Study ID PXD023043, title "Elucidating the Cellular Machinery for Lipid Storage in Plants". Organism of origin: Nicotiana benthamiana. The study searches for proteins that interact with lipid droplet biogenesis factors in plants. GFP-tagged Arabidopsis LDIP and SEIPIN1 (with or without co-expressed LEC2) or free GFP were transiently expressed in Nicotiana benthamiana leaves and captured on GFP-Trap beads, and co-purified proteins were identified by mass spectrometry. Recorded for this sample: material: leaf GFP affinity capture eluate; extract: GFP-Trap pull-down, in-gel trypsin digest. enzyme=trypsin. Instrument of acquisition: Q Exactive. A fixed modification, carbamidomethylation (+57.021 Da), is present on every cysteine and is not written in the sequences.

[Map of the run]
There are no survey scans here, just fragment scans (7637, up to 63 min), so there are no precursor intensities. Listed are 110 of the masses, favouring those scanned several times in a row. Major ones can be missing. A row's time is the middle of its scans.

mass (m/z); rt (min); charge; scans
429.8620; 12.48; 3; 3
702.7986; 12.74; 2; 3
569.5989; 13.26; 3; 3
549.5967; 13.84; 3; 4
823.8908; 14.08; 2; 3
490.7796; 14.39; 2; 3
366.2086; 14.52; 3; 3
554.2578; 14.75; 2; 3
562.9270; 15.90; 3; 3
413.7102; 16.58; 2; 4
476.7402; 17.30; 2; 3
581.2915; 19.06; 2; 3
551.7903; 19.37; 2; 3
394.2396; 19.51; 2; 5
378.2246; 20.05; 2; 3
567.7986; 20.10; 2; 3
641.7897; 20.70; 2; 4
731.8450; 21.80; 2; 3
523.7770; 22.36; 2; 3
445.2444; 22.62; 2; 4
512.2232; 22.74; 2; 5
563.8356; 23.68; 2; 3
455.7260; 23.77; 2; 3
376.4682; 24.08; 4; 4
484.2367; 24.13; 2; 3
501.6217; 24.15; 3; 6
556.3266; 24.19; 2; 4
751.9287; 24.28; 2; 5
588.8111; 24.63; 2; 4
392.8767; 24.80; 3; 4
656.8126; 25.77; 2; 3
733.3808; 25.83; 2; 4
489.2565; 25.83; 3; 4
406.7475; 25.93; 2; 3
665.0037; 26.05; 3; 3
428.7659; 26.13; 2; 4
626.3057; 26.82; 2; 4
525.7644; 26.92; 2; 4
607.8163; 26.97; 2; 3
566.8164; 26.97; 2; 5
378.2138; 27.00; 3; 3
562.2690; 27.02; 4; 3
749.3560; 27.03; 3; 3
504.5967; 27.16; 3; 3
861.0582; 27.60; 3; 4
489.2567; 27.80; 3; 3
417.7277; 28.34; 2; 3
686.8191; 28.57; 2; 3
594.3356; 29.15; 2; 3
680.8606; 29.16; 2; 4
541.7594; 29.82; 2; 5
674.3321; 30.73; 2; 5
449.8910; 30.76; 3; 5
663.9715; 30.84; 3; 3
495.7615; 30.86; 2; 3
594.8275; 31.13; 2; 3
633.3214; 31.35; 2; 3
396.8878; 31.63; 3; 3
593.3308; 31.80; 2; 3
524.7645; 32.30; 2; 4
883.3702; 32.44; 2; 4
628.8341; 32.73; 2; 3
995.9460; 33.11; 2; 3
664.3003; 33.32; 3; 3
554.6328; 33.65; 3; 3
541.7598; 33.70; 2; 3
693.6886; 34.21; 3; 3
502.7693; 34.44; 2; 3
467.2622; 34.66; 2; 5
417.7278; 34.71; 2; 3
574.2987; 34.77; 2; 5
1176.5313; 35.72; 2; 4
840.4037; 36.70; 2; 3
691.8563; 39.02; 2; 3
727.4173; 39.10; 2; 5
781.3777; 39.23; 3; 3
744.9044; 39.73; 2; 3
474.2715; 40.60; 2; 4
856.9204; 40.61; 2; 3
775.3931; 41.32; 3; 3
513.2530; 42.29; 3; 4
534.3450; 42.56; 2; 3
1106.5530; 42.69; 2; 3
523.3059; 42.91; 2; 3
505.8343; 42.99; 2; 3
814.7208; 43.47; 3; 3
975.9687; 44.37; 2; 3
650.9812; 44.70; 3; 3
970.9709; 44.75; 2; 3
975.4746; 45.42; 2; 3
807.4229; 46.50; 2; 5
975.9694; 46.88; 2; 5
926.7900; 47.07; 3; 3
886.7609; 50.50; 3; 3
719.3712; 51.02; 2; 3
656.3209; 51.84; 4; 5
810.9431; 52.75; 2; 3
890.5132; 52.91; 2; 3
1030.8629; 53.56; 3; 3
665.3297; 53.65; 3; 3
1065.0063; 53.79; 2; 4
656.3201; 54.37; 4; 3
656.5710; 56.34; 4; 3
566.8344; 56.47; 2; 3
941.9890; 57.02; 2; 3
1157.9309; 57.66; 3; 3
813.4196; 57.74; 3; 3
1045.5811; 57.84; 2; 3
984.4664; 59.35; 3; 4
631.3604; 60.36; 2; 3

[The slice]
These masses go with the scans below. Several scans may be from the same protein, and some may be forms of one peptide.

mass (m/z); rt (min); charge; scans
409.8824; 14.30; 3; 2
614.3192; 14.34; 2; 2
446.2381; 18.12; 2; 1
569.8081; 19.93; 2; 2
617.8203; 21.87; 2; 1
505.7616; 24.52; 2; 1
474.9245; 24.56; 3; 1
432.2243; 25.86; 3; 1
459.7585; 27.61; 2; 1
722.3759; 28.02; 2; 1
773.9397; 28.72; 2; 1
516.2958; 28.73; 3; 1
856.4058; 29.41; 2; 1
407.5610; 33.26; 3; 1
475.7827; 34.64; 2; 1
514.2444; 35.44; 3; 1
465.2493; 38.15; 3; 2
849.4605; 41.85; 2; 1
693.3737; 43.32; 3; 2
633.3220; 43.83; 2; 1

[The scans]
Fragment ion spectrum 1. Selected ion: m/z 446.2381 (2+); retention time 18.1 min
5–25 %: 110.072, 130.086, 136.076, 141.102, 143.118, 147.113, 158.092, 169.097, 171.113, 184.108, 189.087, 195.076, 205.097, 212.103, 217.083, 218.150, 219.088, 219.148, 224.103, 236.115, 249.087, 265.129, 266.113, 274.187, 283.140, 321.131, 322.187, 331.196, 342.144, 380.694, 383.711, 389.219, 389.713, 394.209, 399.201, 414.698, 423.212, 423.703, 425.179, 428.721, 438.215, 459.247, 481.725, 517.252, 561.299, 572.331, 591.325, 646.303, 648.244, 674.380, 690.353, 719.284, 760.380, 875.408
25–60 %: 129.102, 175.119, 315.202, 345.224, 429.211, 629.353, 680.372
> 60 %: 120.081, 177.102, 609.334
Proposed peptide: NPAYTAVR (confidence 0.99)
Marked peaks:
609.334,y5
680.372,y6
175.119,y1
345.224,y3
212.103,b2
136.076,immonium Y
195.076,b2-NH3
266.113,b3-NH3
274.187,y2
389.219,y7^2
184.108,a2
158.092,y1-NH3
283.140,b3
591.325,y5-H2O
265.129,b3-H2O

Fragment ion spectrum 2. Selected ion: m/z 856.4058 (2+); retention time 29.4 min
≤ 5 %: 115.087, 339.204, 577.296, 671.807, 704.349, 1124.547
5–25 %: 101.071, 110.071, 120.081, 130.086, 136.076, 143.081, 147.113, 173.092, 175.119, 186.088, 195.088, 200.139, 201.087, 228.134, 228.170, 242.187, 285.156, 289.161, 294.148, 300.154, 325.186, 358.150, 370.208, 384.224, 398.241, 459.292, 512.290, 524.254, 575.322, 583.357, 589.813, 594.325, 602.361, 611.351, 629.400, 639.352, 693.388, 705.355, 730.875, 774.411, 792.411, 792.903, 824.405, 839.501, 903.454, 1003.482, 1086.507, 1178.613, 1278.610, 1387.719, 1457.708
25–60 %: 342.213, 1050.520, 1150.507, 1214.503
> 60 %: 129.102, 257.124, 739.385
Proposed peptide: AANIKPDADIDM(+15.99)FM(+15.99)K (confidence 0.99)
Marked peaks:
129.102,y1-H2O
257.124,b3
1150.507,y10-CH4SO
342.213,a4
1214.503,y10
824.405,precursor-CH4SO^2
370.208,b4
143.081,b2
147.113,y1
1278.610,y11-CH4SO
120.081,immonium F
524.254,y4-CH4SO
294.148,y2
130.086,y1-NH3
671.807,y11^2
1124.547,b11
115.087,a2

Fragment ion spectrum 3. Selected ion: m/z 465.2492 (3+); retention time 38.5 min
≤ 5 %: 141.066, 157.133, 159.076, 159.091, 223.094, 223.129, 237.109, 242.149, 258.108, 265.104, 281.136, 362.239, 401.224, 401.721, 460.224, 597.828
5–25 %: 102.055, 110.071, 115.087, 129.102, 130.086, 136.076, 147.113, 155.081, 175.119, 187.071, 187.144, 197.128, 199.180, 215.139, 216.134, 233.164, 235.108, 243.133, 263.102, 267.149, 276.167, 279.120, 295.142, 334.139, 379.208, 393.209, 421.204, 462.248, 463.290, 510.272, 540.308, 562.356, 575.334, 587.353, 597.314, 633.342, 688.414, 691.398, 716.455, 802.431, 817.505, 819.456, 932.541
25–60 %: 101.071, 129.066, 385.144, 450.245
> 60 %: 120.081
Proposed peptide: GAADFLQEVTSKK (confidence 0.99)
Marked peaks:
120.081,immonium F
101.071,a2
129.066,b2
129.102,y1-H2O
819.456,y7
334.139,internal ADF
691.398,y6
147.113,y1
463.290,y4
932.541,y8
802.431,y7-NH3
562.356,y5
102.055,immonium E
633.342,y11^2
540.308,y9^2
130.086,y1-NH3
362.239,y3
401.224,y7-H2O^2
401.721,y7-NH3^2
258.108,internal AAD

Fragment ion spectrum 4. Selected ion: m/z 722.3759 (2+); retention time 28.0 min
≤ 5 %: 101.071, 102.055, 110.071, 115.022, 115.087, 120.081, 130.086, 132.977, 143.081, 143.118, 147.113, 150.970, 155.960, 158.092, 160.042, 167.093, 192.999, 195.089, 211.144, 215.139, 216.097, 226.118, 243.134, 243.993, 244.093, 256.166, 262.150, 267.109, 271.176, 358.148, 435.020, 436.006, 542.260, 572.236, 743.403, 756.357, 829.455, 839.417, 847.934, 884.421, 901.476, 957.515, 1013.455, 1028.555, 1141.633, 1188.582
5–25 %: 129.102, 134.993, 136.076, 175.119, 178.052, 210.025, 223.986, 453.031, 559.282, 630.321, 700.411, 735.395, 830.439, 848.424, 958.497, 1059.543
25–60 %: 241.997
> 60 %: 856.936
Proposed peptide: AALETGASLAPAESR (confidence 0.99)
Marked peaks:
175.119,y1
958.497,y10
559.282,y5
1059.543,y11
830.439,y8
630.321,y6
743.403,y7
901.476,y9
256.166,b3
262.150,y2
1188.582,y12
143.081,b2
542.260,y5-NH3
102.055,immonium E
115.087,a2
158.092,y1-NH3

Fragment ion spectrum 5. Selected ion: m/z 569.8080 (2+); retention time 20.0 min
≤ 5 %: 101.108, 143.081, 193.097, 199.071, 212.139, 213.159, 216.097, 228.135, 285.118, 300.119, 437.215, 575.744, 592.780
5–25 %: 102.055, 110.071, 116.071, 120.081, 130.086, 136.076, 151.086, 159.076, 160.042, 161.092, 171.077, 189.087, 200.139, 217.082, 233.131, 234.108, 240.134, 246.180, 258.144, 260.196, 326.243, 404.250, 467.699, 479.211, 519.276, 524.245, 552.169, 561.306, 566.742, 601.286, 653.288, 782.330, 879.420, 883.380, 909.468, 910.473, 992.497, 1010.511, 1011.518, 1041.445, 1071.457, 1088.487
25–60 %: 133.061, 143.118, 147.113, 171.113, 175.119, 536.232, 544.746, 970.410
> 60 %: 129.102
Proposed peptide: KTGGYIDGSIK (confidence 0.99)
Marked peaks:
129.102,y1-H2O
147.113,y1
1011.518,y10 isotope
136.076,immonium Y
130.086,y1-NH3
1010.511,y10
404.250,y4
910.473,y9 isotope
909.468,y9
519.276,y5
879.420,b9
260.196,y2
992.497,b10
101.108,a1
212.139,b2-H2O

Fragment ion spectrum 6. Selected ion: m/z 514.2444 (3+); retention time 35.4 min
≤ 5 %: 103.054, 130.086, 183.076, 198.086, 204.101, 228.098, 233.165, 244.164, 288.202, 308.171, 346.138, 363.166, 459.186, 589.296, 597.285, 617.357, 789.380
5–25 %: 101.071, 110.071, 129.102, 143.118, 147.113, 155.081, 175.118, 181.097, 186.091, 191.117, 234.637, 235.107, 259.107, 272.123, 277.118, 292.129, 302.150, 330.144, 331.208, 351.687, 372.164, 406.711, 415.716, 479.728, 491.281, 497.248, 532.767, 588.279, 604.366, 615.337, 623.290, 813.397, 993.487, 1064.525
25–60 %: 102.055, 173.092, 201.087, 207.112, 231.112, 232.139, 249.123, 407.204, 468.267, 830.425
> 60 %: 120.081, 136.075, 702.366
Proposed peptide: EFAEAYQSFHVGR (confidence 0.99)
Marked peaks:
120.081,immonium F
136.075,immonium Y
702.366,y6
201.087,internal AE
249.123,a2
830.425,y7
468.267,y4
232.139,y2
407.204,y7-NH3^2
207.112,internal AY-CO
102.055,a1
173.092,internal AE-CO
331.208,y3
615.337,y5
272.123,internal AEA
406.711,y7-H2O^2
497.248,y8^2
175.118,y1
532.767,y9^2
292.129,internal YQ
101.071,immonium Q
330.144,b3-H2O
813.397,y7-NH3
259.107,b2-H2O
993.487,y8
110.071,immonium H
234.637,y4^2
588.279,y10-H2O^2
415.716,y7^2
235.107,internal AY
351.687,y6^2
1064.525,y9
277.118,b2
372.164,internal SFH
597.285,y10^2
363.166,internal AYQ
459.186,b4-H2O
183.076,internal AE-H2O
308.171,y5^2

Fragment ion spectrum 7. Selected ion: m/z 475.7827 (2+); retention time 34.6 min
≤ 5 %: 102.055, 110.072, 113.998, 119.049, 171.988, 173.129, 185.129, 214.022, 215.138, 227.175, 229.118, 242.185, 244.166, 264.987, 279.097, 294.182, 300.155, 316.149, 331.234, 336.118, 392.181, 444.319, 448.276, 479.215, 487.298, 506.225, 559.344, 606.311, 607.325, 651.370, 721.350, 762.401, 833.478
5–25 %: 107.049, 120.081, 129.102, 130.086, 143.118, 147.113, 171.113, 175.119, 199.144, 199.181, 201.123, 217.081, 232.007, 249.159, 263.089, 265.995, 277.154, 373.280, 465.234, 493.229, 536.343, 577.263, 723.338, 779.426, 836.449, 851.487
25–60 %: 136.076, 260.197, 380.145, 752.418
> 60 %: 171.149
Proposed peptide: VVTDYILK (confidence 0.99)
Marked peaks:
171.149,a2
380.145,internal TDY
136.076,immonium Y
752.418,y6
260.197,y2
129.102,y1-H2O
199.144,b2
147.113,y1
493.229,internal TDYI
201.123,internal VT
536.343,y4
130.086,y1-NH3
851.487,y7
217.081,internal TD
373.280,y3
199.181,internal IL-CO
249.159,internal YI-CO
277.154,internal YI
651.370,y5
173.129,internal VT-CO
242.185,y2-H2O
279.097,internal DY
479.215,internal VTDY
392.181,internal DYI
316.149,internal VTD
227.175,internal IL
833.478,y7-H2O

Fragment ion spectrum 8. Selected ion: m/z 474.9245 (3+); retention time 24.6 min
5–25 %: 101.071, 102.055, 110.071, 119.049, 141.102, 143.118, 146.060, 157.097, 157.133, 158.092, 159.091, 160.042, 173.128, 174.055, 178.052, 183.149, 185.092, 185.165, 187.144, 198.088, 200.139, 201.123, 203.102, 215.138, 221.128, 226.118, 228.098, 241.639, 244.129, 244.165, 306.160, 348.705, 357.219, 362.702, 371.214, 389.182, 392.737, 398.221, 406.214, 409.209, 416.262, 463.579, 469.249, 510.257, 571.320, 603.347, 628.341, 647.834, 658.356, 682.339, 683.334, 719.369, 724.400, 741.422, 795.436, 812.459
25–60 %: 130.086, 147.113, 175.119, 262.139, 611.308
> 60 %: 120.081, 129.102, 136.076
Proposed peptide: KVRDELATTFDK (confidence 0.99)
Marked peaks:
129.102,y1-H2O
120.081,immonium F
147.113,y1
611.308,y5
130.086,y1-NH3
262.139,y2
306.160,y5^2
682.339,y6
409.209,y3
647.834,y11^2
510.257,y4
241.639,b4-NH3^2
469.249,precursor-NH3^3
185.092,internal TT-H2O
371.214,b6^2
628.341,b5
724.400,b6-NH3
102.055,immonium E
362.702,b6-NH3^2
203.102,internal TT
795.436,y7
244.129,y2-H2O
812.459,b7
398.221,y7^2
741.422,b6

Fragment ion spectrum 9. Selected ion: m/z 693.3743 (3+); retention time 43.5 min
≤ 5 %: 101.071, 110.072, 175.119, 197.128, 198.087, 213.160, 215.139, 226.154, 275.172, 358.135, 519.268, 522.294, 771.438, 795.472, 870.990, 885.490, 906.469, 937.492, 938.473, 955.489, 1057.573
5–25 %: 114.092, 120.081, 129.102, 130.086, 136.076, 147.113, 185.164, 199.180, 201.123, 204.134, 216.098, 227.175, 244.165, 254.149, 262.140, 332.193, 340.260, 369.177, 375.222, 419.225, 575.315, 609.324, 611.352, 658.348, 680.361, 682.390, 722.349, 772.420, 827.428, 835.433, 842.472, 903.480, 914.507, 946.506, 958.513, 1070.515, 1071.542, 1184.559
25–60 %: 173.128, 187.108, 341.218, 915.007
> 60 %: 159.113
Proposed peptide: SVSGAFRPGVLTALM(+15.99)GVSGAGK (confidence 0.99)
Marked peaks:
159.113,a2
187.108,b2
915.007,y20-CH4SO^2 isotope
946.506,y20^2
914.507,y20-CH4SO^2
129.102,y1-H2O
120.081,immonium F
419.225,y5
147.113,y1
575.315,y7
722.349,y8
204.134,y2
332.193,y4
658.348,y8-CH4SO
130.086,y1-NH3
254.149,internal PGV
216.098,internal SGA
835.433,y9
958.513,b10
842.472,y10-CH4SO
771.438,y9-CH4SO
198.087,internal SGA-H2O
906.469,y10
275.172,y3

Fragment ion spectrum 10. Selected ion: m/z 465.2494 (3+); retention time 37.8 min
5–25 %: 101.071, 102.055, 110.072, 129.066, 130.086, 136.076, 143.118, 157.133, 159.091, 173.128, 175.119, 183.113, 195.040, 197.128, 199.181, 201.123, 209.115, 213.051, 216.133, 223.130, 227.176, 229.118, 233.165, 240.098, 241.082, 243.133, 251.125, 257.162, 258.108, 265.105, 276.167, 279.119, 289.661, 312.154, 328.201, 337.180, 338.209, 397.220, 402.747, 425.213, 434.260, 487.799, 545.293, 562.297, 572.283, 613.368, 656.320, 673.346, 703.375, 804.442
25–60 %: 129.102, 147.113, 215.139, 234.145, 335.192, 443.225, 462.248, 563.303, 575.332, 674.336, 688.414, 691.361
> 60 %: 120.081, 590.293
Proposed peptide: KGAADFLQEVTSK (confidence 0.99)
Marked peaks:
120.081,b3-H2O^2
590.293,b6
129.102,y1-H2O
335.192,y3
443.225,b5
674.336,y6-NH3
563.303,y5
691.361,y6
234.145,y2
147.113,y1
434.260,y4
703.375,b7
101.071,immonium Q
425.213,b5-H2O
130.086,y1-NH3
562.297,a6
258.108,internal QE
102.055,immonium E
328.201,b4
572.283,b6-H2O
201.123,internal VT
673.346,y6-H2O
337.180,y6-H2O^2
545.293,y5-H2O
216.133,y2-H2O
240.098,internal QE-H2O
129.066,internal GA
183.113,internal VT-H2O
804.442,y7
173.128,internal VT-CO
257.162,b3
229.118,internal EV

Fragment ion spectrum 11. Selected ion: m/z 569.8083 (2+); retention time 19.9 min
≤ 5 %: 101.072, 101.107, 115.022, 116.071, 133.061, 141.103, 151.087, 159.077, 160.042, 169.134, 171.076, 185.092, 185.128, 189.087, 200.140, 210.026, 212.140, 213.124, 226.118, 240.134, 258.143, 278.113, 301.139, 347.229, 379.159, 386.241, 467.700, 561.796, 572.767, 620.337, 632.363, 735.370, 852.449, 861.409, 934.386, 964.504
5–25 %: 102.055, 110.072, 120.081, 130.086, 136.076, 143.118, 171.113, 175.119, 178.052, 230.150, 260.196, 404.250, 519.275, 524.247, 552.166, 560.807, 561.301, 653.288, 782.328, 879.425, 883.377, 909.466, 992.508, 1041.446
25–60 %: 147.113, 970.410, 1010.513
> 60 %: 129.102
The same precursor as scan 5 and at about the same time. Shared peaks include that scan's b9, b10, y1, y2, y4, y5, y9 and y10.
Proposed peptide: KTGGYIDGSIK (confidence 0.99)
Marked peaks:
129.102,y1-H2O
1010.513,y10
147.113,y1
909.466,y9
404.250,y4
130.086,y1-NH3
136.076,immonium Y
561.301,precursor-NH3^2
519.275,y5
992.508,b10
879.425,b9
560.807,precursor-H2O^2
260.196,y2
230.150,b2
258.143,internal GSI
852.449,y8
632.363,y6
735.370,b7
101.107,a1
212.140,b2-H2O
347.229,y3
861.409,b9-H2O
240.134,internal GSI-H2O
379.159,internal TGGY
278.113,internal GGY
386.241,y4-H2O
964.504,a10
620.337,b6
213.124,b2-NH3

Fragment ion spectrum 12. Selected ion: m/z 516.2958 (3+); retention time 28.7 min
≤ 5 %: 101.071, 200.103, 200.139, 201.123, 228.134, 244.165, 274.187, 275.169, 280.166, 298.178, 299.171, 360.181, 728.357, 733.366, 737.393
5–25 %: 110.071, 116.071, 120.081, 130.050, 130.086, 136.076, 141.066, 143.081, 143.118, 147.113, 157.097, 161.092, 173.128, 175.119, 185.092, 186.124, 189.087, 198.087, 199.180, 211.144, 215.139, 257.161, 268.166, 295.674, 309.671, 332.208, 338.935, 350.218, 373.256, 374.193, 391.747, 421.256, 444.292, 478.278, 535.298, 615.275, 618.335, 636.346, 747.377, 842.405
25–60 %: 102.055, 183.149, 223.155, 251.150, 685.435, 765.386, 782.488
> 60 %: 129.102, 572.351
Proposed peptide: HIVAGGTEPLGAAVVR (confidence 0.99)
Marked peaks:
572.351,y6
782.488,y8
183.149,internal PL-CO
765.386,b8
685.435,y7
102.055,immonium E
251.150,b2
223.155,a2
391.747,y8^2
110.071,immonium H
175.119,y1
618.335,b7-H2O
444.292,y4
332.208,b3-H2O
211.144,internal PL
350.218,b3
374.193,b8-H2O^2
535.298,b6
309.671,b7-H2O^2
421.256,b4
636.346,b7
747.377,b8-H2O
143.081,internal AA
268.166,internal PLG
478.278,b5
373.256,y3
257.161,y2-NH3
299.171,internal GAAV
228.134,internal VAG
200.103,internal GAA
737.393,a8
274.187,y2

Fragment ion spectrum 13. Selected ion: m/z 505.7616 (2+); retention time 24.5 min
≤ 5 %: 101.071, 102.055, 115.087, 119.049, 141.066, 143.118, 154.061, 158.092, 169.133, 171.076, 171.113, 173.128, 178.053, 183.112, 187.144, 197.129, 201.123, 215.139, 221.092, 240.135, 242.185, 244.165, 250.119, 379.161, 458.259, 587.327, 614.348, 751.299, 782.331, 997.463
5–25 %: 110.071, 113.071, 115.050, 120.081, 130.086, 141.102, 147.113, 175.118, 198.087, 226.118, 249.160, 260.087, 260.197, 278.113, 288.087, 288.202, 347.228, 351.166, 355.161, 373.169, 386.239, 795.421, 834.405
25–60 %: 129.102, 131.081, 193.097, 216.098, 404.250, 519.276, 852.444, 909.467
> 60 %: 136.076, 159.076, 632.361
Compared with scan 5, the neutral mass is about 128.09 Da lighter. Recurring here: that scan's y1, y2, y4, y5 and y9.
Proposed peptide: TGGYIDGSIK (confidence 0.99)
Marked peaks:
136.076,immonium Y
159.076,b2
632.361,y6
129.102,y1-H2O
131.081,a2
519.276,y5
852.444,y8
404.250,y4
216.098,b3
909.467,y9
193.097,internal GY-CO
147.113,y1
351.166,a4
130.086,y1-NH3
795.421,y7
198.087,b3-H2O
260.197,y2
278.113,internal GGY
347.228,y3
373.169,internal IDGS
386.239,y4-H2O
115.050,internal GG
260.087,internal DGS
221.092,internal GY
379.161,b4
173.128,internal SI-CO
242.185,y2-H2O
614.348,y6-H2O
183.112,internal SI-H2O
201.123,internal SI
141.066,b2-H2O

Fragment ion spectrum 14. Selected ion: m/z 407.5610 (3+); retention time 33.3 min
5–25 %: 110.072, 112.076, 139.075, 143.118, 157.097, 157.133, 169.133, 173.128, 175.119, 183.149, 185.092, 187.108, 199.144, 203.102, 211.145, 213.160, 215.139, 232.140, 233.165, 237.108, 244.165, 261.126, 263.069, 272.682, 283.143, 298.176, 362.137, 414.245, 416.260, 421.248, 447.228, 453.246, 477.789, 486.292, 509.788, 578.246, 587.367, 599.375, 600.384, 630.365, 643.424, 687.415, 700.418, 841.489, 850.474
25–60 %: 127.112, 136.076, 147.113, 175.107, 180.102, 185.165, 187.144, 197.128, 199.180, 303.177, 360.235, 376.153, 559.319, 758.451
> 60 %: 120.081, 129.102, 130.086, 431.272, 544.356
Proposed peptide: TTLM(+15.99)DVLAGRK (confidence 0.99)
Marked peaks:
431.272,y4
130.086,y1-NH3
129.102,y1-H2O
544.356,y5
758.451,y7
175.107,a2
360.235,y3
376.153,internal LM(+15.99)D
147.113,y1
203.102,b2
643.424,y6
453.246,y8^2
509.788,y9^2
477.789,y9-CH4SO^2
421.248,y8-CH4SO^2
362.137,internal M(+15.99)DV
185.092,b2-H2O
841.489,y8-CH4SO
272.682,y5^2
298.176,b3-H2O
578.246,b5
414.245,y4-NH3

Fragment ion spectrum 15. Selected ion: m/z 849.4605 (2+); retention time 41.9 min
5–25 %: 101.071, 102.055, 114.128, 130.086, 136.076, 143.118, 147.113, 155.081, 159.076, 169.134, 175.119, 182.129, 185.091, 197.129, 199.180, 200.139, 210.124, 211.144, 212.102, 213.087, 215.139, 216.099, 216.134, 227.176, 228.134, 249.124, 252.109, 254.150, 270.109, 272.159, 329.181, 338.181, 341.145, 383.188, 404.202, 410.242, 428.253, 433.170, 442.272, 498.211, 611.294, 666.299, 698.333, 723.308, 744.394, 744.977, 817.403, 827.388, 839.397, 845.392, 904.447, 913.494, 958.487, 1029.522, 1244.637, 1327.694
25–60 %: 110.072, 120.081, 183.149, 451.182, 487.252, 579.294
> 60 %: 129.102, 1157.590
Proposed peptide: SALVGLPGVNGLSTEQR (confidence 0.90)
Marked peaks:
1157.590,y11
579.294,y11^2
1327.694,y13
272.159,b3
175.119,y1
101.071,immonium Q
254.150,b3-H2O
904.447,y8
428.253,b5
410.242,b5-H2O
102.055,immonium E
159.076,b2

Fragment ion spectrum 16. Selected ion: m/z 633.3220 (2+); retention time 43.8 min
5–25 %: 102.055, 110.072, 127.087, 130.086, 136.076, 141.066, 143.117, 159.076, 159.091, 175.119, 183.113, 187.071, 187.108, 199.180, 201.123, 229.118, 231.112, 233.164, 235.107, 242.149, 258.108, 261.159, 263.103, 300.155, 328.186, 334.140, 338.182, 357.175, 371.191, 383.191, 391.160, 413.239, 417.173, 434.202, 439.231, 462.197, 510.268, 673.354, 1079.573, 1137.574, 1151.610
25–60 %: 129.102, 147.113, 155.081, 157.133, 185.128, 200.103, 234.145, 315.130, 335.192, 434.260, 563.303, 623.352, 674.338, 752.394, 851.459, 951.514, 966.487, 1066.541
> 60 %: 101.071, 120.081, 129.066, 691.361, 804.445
Against scan 3, the neutral mass is about 128.10 Da lighter. Shared peaks include scan 3's b2 and y1. Moved by the same mass: that scan's y3 to 234.145 (y2 here), y4 to 335.192 (y3 here), y5 to 434.260 (y4 here), y6 to 563.303 (y5 here), y7 to 691.361 (y6 here).
Proposed peptide: GAADFLQEVTSK (confidence 0.99)
Marked peaks:
129.066,b2
120.081,immonium F
804.445,y7
101.071,a2
691.361,y6
335.192,y3
951.514,y8
563.303,y5
1066.541,y9
200.103,b3
434.260,y4
674.338,y6-NH3
129.102,y1-H2O
234.145,y2
315.130,b4
147.113,y1
229.118,internal EV
258.108,internal QE
233.164,internal FL-CO
334.140,internal ADF
201.123,internal VT
187.071,internal AD
1137.574,y10
242.149,internal LQ
235.107,internal DF-CO
130.086,y1-NH3
263.103,internal DF
673.354,y6-H2O
462.197,b5
357.175,internal QEV
159.076,internal AD-CO
434.202,a5
371.191,internal LQE
261.159,internal FL
102.055,immonium E
183.113,internal VT-H2O
Probably co-isolated: LALDVEIATYR, charge 2, m/z 632.35; its peaks: y1 175.119, b2 185.128, y2 338.182, b4 413.239, y3 439.231, y4 510.268, y5 623.352, y6 752.394, y7 851.459, y8 966.487, y9 1079.573

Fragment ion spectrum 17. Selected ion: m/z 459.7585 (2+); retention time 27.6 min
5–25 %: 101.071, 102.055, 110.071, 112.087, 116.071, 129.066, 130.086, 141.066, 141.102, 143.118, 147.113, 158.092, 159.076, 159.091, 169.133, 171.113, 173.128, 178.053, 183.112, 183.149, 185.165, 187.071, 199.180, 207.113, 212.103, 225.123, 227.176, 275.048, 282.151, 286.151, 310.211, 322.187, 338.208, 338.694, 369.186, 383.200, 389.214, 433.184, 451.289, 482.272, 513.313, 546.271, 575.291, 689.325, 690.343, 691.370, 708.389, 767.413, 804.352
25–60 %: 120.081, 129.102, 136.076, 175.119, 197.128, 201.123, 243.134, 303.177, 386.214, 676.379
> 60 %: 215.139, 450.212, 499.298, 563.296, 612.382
Proposed peptide: ELLLM(+15.99)QR (confidence 0.99)
Marked peaks:
215.139,a2
563.296,y4
612.382,y5-CH4SO
450.212,y3
499.298,y4-CH4SO
175.119,y1
676.379,y5
386.214,y3-CH4SO
303.177,y2
243.134,b2
199.180,internal LL-CO
225.123,b2-H2O
282.151,y4^2
338.208,b3-H2O
102.055,a1
286.151,y2-NH3
101.071,immonium Q
227.176,internal LL
338.694,y5^2
433.184,y3-NH3
158.092,y1-NH3
546.271,y4-NH3
112.087,immonium R-NH3
451.289,b4-H2O

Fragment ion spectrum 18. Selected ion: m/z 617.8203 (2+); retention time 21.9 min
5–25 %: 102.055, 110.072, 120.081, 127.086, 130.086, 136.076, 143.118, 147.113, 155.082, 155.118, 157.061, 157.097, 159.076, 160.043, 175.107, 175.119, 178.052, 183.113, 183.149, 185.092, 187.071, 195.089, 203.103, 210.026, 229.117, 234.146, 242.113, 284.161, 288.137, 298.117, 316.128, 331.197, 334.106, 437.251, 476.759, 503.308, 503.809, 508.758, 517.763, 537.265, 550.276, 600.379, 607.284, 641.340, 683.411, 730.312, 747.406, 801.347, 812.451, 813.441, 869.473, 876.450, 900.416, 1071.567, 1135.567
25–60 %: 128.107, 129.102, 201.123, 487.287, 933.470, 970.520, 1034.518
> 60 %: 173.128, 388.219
Proposed peptide: VTTGEM(+15.99)LVGPSK (confidence 0.50); else VTTGEM(+15.99)IVGPSK (confidence 0.50)
These differ only by I and L, which have the same mass.
Marked peaks, taking the likeliest candidate:
388.219,y4
173.128,a2
129.102,y1-H2O
201.123,b2
1034.518,y10
933.470,y9
970.520,y10-CH4SO
487.287,y5
147.113,y1
869.473,y9-CH4SO
183.113,b2-H2O
331.197,y3
747.406,y7
130.086,y1-NH3
159.076,internal TG
517.763,y10^2
508.758,y10-H2O^2
284.161,b3-H2O
876.450,y8
185.092,internal PS
683.411,y7-CH4SO
1135.567,y11
203.103,internal TT
175.107,internal TT-CO
187.071,internal GE
155.082,internal GP
234.146,y2
242.113,internal GPS
102.055,immonium E
157.097,internal VG
334.106,internal GEM(+15.99)
127.086,internal GP-CO
1071.567,y11-CH4SO
812.451,y8-CH4SO

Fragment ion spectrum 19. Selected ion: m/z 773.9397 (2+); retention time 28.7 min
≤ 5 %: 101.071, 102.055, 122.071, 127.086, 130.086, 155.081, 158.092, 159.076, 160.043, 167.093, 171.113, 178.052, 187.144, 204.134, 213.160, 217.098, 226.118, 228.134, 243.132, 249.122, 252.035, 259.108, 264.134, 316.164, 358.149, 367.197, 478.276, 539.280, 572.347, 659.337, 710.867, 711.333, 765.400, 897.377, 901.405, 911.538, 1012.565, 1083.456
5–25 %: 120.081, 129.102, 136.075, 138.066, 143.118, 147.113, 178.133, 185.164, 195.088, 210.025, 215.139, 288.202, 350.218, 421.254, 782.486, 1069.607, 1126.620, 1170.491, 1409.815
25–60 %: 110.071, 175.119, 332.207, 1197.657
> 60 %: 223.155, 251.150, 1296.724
Same neutral mass as scan 12, in a different charge state and at about the same time. Shared peaks include that scan's b2, b3, b4, b5, y1, y6 and y8.
Proposed peptide: HIVAGGTEPLGAAVVR (confidence 0.99)
Marked peaks:
223.155,a2
1296.724,y14
251.150,b2
110.071,immonium H
175.119,y1
1197.657,y13
332.207,b3-H2O
1126.620,y12
782.486,y8
350.218,b3
421.254,b4
185.164,internal IV-CO
1069.607,y11
1409.815,y15
143.118,internal VA-CO
228.134,internal VAG
102.055,immonium E
213.160,internal IV
158.092,y1-NH3
478.276,b5
159.076,internal GT
171.113,internal VA
572.347,y6

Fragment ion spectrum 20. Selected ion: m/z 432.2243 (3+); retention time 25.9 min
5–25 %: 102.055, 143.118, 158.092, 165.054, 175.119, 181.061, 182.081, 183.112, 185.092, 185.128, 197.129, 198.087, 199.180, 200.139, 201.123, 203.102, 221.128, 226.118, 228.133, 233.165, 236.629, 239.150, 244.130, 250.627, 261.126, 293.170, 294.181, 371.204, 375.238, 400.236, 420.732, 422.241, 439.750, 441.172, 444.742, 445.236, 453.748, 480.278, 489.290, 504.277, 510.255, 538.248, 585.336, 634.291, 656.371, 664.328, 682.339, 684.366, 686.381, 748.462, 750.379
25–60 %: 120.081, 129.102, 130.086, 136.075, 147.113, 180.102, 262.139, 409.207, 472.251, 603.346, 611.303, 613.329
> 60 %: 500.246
Against scan 8, the neutral mass is about 128.10 Da lighter. Recurring here: scan 8's y1, y2, y3, y4, y5 and y6. Shifted by that mass: scan 8's b5 to 500.246 (b4 here), b6 to 613.329 (b5 here), b7 to 684.366 (b6 here).
Proposed peptide: VRDELATTFDK (confidence 0.99)
Marked peaks:
500.246,b4
613.329,b5
129.102,y1-H2O
120.081,b2-NH3^2
147.113,y1
262.139,y2
130.086,y1-NH3
611.303,y5
409.207,y3
472.251,a4
510.255,y4
684.366,b6
682.339,y6
371.204,b3
664.328,y6-H2O
585.336,a5
239.150,b2-NH3
656.371,a6
203.102,internal TT
102.055,immonium E
244.130,y2-H2O
250.627,b4^2
185.092,internal TT-H2O
185.128,internal LA

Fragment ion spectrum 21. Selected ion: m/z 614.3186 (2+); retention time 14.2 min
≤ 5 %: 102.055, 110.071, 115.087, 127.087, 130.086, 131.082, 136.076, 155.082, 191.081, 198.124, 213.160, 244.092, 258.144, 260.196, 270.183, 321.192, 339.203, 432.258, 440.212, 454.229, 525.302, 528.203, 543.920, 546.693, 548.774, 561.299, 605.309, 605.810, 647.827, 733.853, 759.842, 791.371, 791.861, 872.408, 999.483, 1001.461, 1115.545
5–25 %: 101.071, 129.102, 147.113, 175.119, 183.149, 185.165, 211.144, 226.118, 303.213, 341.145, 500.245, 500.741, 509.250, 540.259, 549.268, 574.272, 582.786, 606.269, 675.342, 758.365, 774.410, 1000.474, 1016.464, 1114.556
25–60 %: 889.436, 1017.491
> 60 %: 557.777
Proposed peptide: LPQDVNEEKR (confidence 0.99)
Marked peaks:
557.777,y9^2
1017.491,y8
889.436,y7
303.213,y2
175.119,y1
226.118,internal PQ
774.410,y6
183.149,a2
675.342,y5
500.741,y8-NH3^2
341.145,internal PQD
509.250,y8^2
101.071,immonium Q
211.144,b2
549.268,y9-NH3^2
1000.474,y8-NH3
500.245,y8-H2O^2
1114.556,y9
198.124,internal PQ-CO
454.229,b4
872.408,y7-NH3
432.258,y3
561.299,y4
244.092,internal QD
605.810,precursor-NH3^2
548.774,y9-H2O^2
440.212,internal PQDV
999.483,y8-H2O
605.309,precursor-H2O^2
258.144,internal EK
339.203,b3
321.192,b3-H2O
102.055,immonium E

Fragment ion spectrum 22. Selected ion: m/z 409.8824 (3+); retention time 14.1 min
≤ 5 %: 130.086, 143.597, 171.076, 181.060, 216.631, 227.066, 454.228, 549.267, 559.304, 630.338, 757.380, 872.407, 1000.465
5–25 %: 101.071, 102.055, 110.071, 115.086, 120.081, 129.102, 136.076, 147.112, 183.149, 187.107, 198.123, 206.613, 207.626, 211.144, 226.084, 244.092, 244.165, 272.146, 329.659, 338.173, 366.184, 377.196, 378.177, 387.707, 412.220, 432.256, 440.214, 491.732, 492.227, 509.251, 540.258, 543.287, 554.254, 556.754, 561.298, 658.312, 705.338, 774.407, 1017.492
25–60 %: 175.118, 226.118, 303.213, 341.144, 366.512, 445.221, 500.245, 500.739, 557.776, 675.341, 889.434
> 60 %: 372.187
Same neutral mass as scan 21, in a different charge state and at about the same time. Recurring here: scan 21's y3, y4, y5, y6, y7, y8, y8^2 and y9^2.
Proposed peptide: LPQDVNEEKR (confidence 0.99)
Marked peaks:
372.187,y9^3
500.739,y8-NH3^2
175.118,y1
557.776,y9^2
303.213,y2
889.434,y7
675.341,y5
500.245,y8-H2O^2
341.144,internal PQD
226.118,internal PQ
445.221,y7^2
561.298,y4
509.251,y8^2
432.256,y3
102.055,immonium E
774.407,y6
1017.492,y8
207.626,y3-H2O^2
440.214,internal PQDV
244.092,internal QD
658.312,y5-NH3
183.149,a2
387.707,y6^2
198.123,internal PQ-CO
101.071,immonium Q
338.173,y5^2
543.287,y4-H2O
272.146,y4-H2O^2
329.659,y5-NH3^2
554.254,internal PQDVN
211.144,b2
1000.465,y8-NH3
216.631,y3^2
549.267,y9-NH3^2
143.597,y2-NH3^2
454.228,b4
757.380,y6-NH3
872.407,y7-NH3

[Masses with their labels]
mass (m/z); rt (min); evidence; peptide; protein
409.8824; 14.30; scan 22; LPQDVNEEKR; NbPDR2a
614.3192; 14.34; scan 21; LPQDVNEEKR; NbPDR2a
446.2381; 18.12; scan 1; NPAYTAVR; NbPDR2a
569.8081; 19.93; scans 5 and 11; KTGGYIDGSIK; NbPDR2a
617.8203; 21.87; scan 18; VTTGEM(+15.99)LVGPSK (I or L uncertain); NbPDR2a
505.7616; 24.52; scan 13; TGGYIDGSIK; NbPDR2a
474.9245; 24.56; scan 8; KVRDELATTFDK; NbPDR2a
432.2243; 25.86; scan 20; VRDELATTFDK; NbPDR2a
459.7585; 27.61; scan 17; ELLLM(+15.99)QR; NbPDR2a
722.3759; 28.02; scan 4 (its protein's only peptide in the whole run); AALETGASLAPAESR; Protein SGT1 homolog (A0A1U7VM66) (rests on one peptide)
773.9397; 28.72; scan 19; HIVAGGTEPLGAAVVR; NbPDR2a
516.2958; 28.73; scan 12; HIVAGGTEPLGAAVVR; NbPDR2a
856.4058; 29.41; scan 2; AANIKPDADIDM(+15.99)FM(+15.99)K; NbPDR2a
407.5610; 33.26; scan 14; TTLM(+15.99)DVLAGRK; NbPDR2a
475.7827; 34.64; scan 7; VVTDYILK; NbPDR2a
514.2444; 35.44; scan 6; EFAEAYQSFHVGR; NbPDR2a
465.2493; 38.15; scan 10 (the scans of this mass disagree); KGAADFLQEVTSK; NbPDR2a
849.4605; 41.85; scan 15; SALVGLPGVNGLSTEQR; NbPDR2a
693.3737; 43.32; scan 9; SVSGAFRPGVLTALM(+15.99)GVSGAGK; NbPDR2a
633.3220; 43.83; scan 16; GAADFLQEVTSK; NbPDR2a

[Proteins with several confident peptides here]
- Scans 1, 2, 3, 5, 6, 7, 8, 9, 10, 11, 12, 13, 14, 15, 16, 17, 18, 19, 20, 21 and 22: 18 peptides of PDR-type ACB transporter (NbPDR2a, A0A0H5AWB5, Nicotiana benthamiana). These scans cover residues 285-299, 310-317, 345-356, 440-453, 473-497, 525-531, 736-751, 868-910, 952-961, 979-995 and 1179-1186 of its 1436 residues.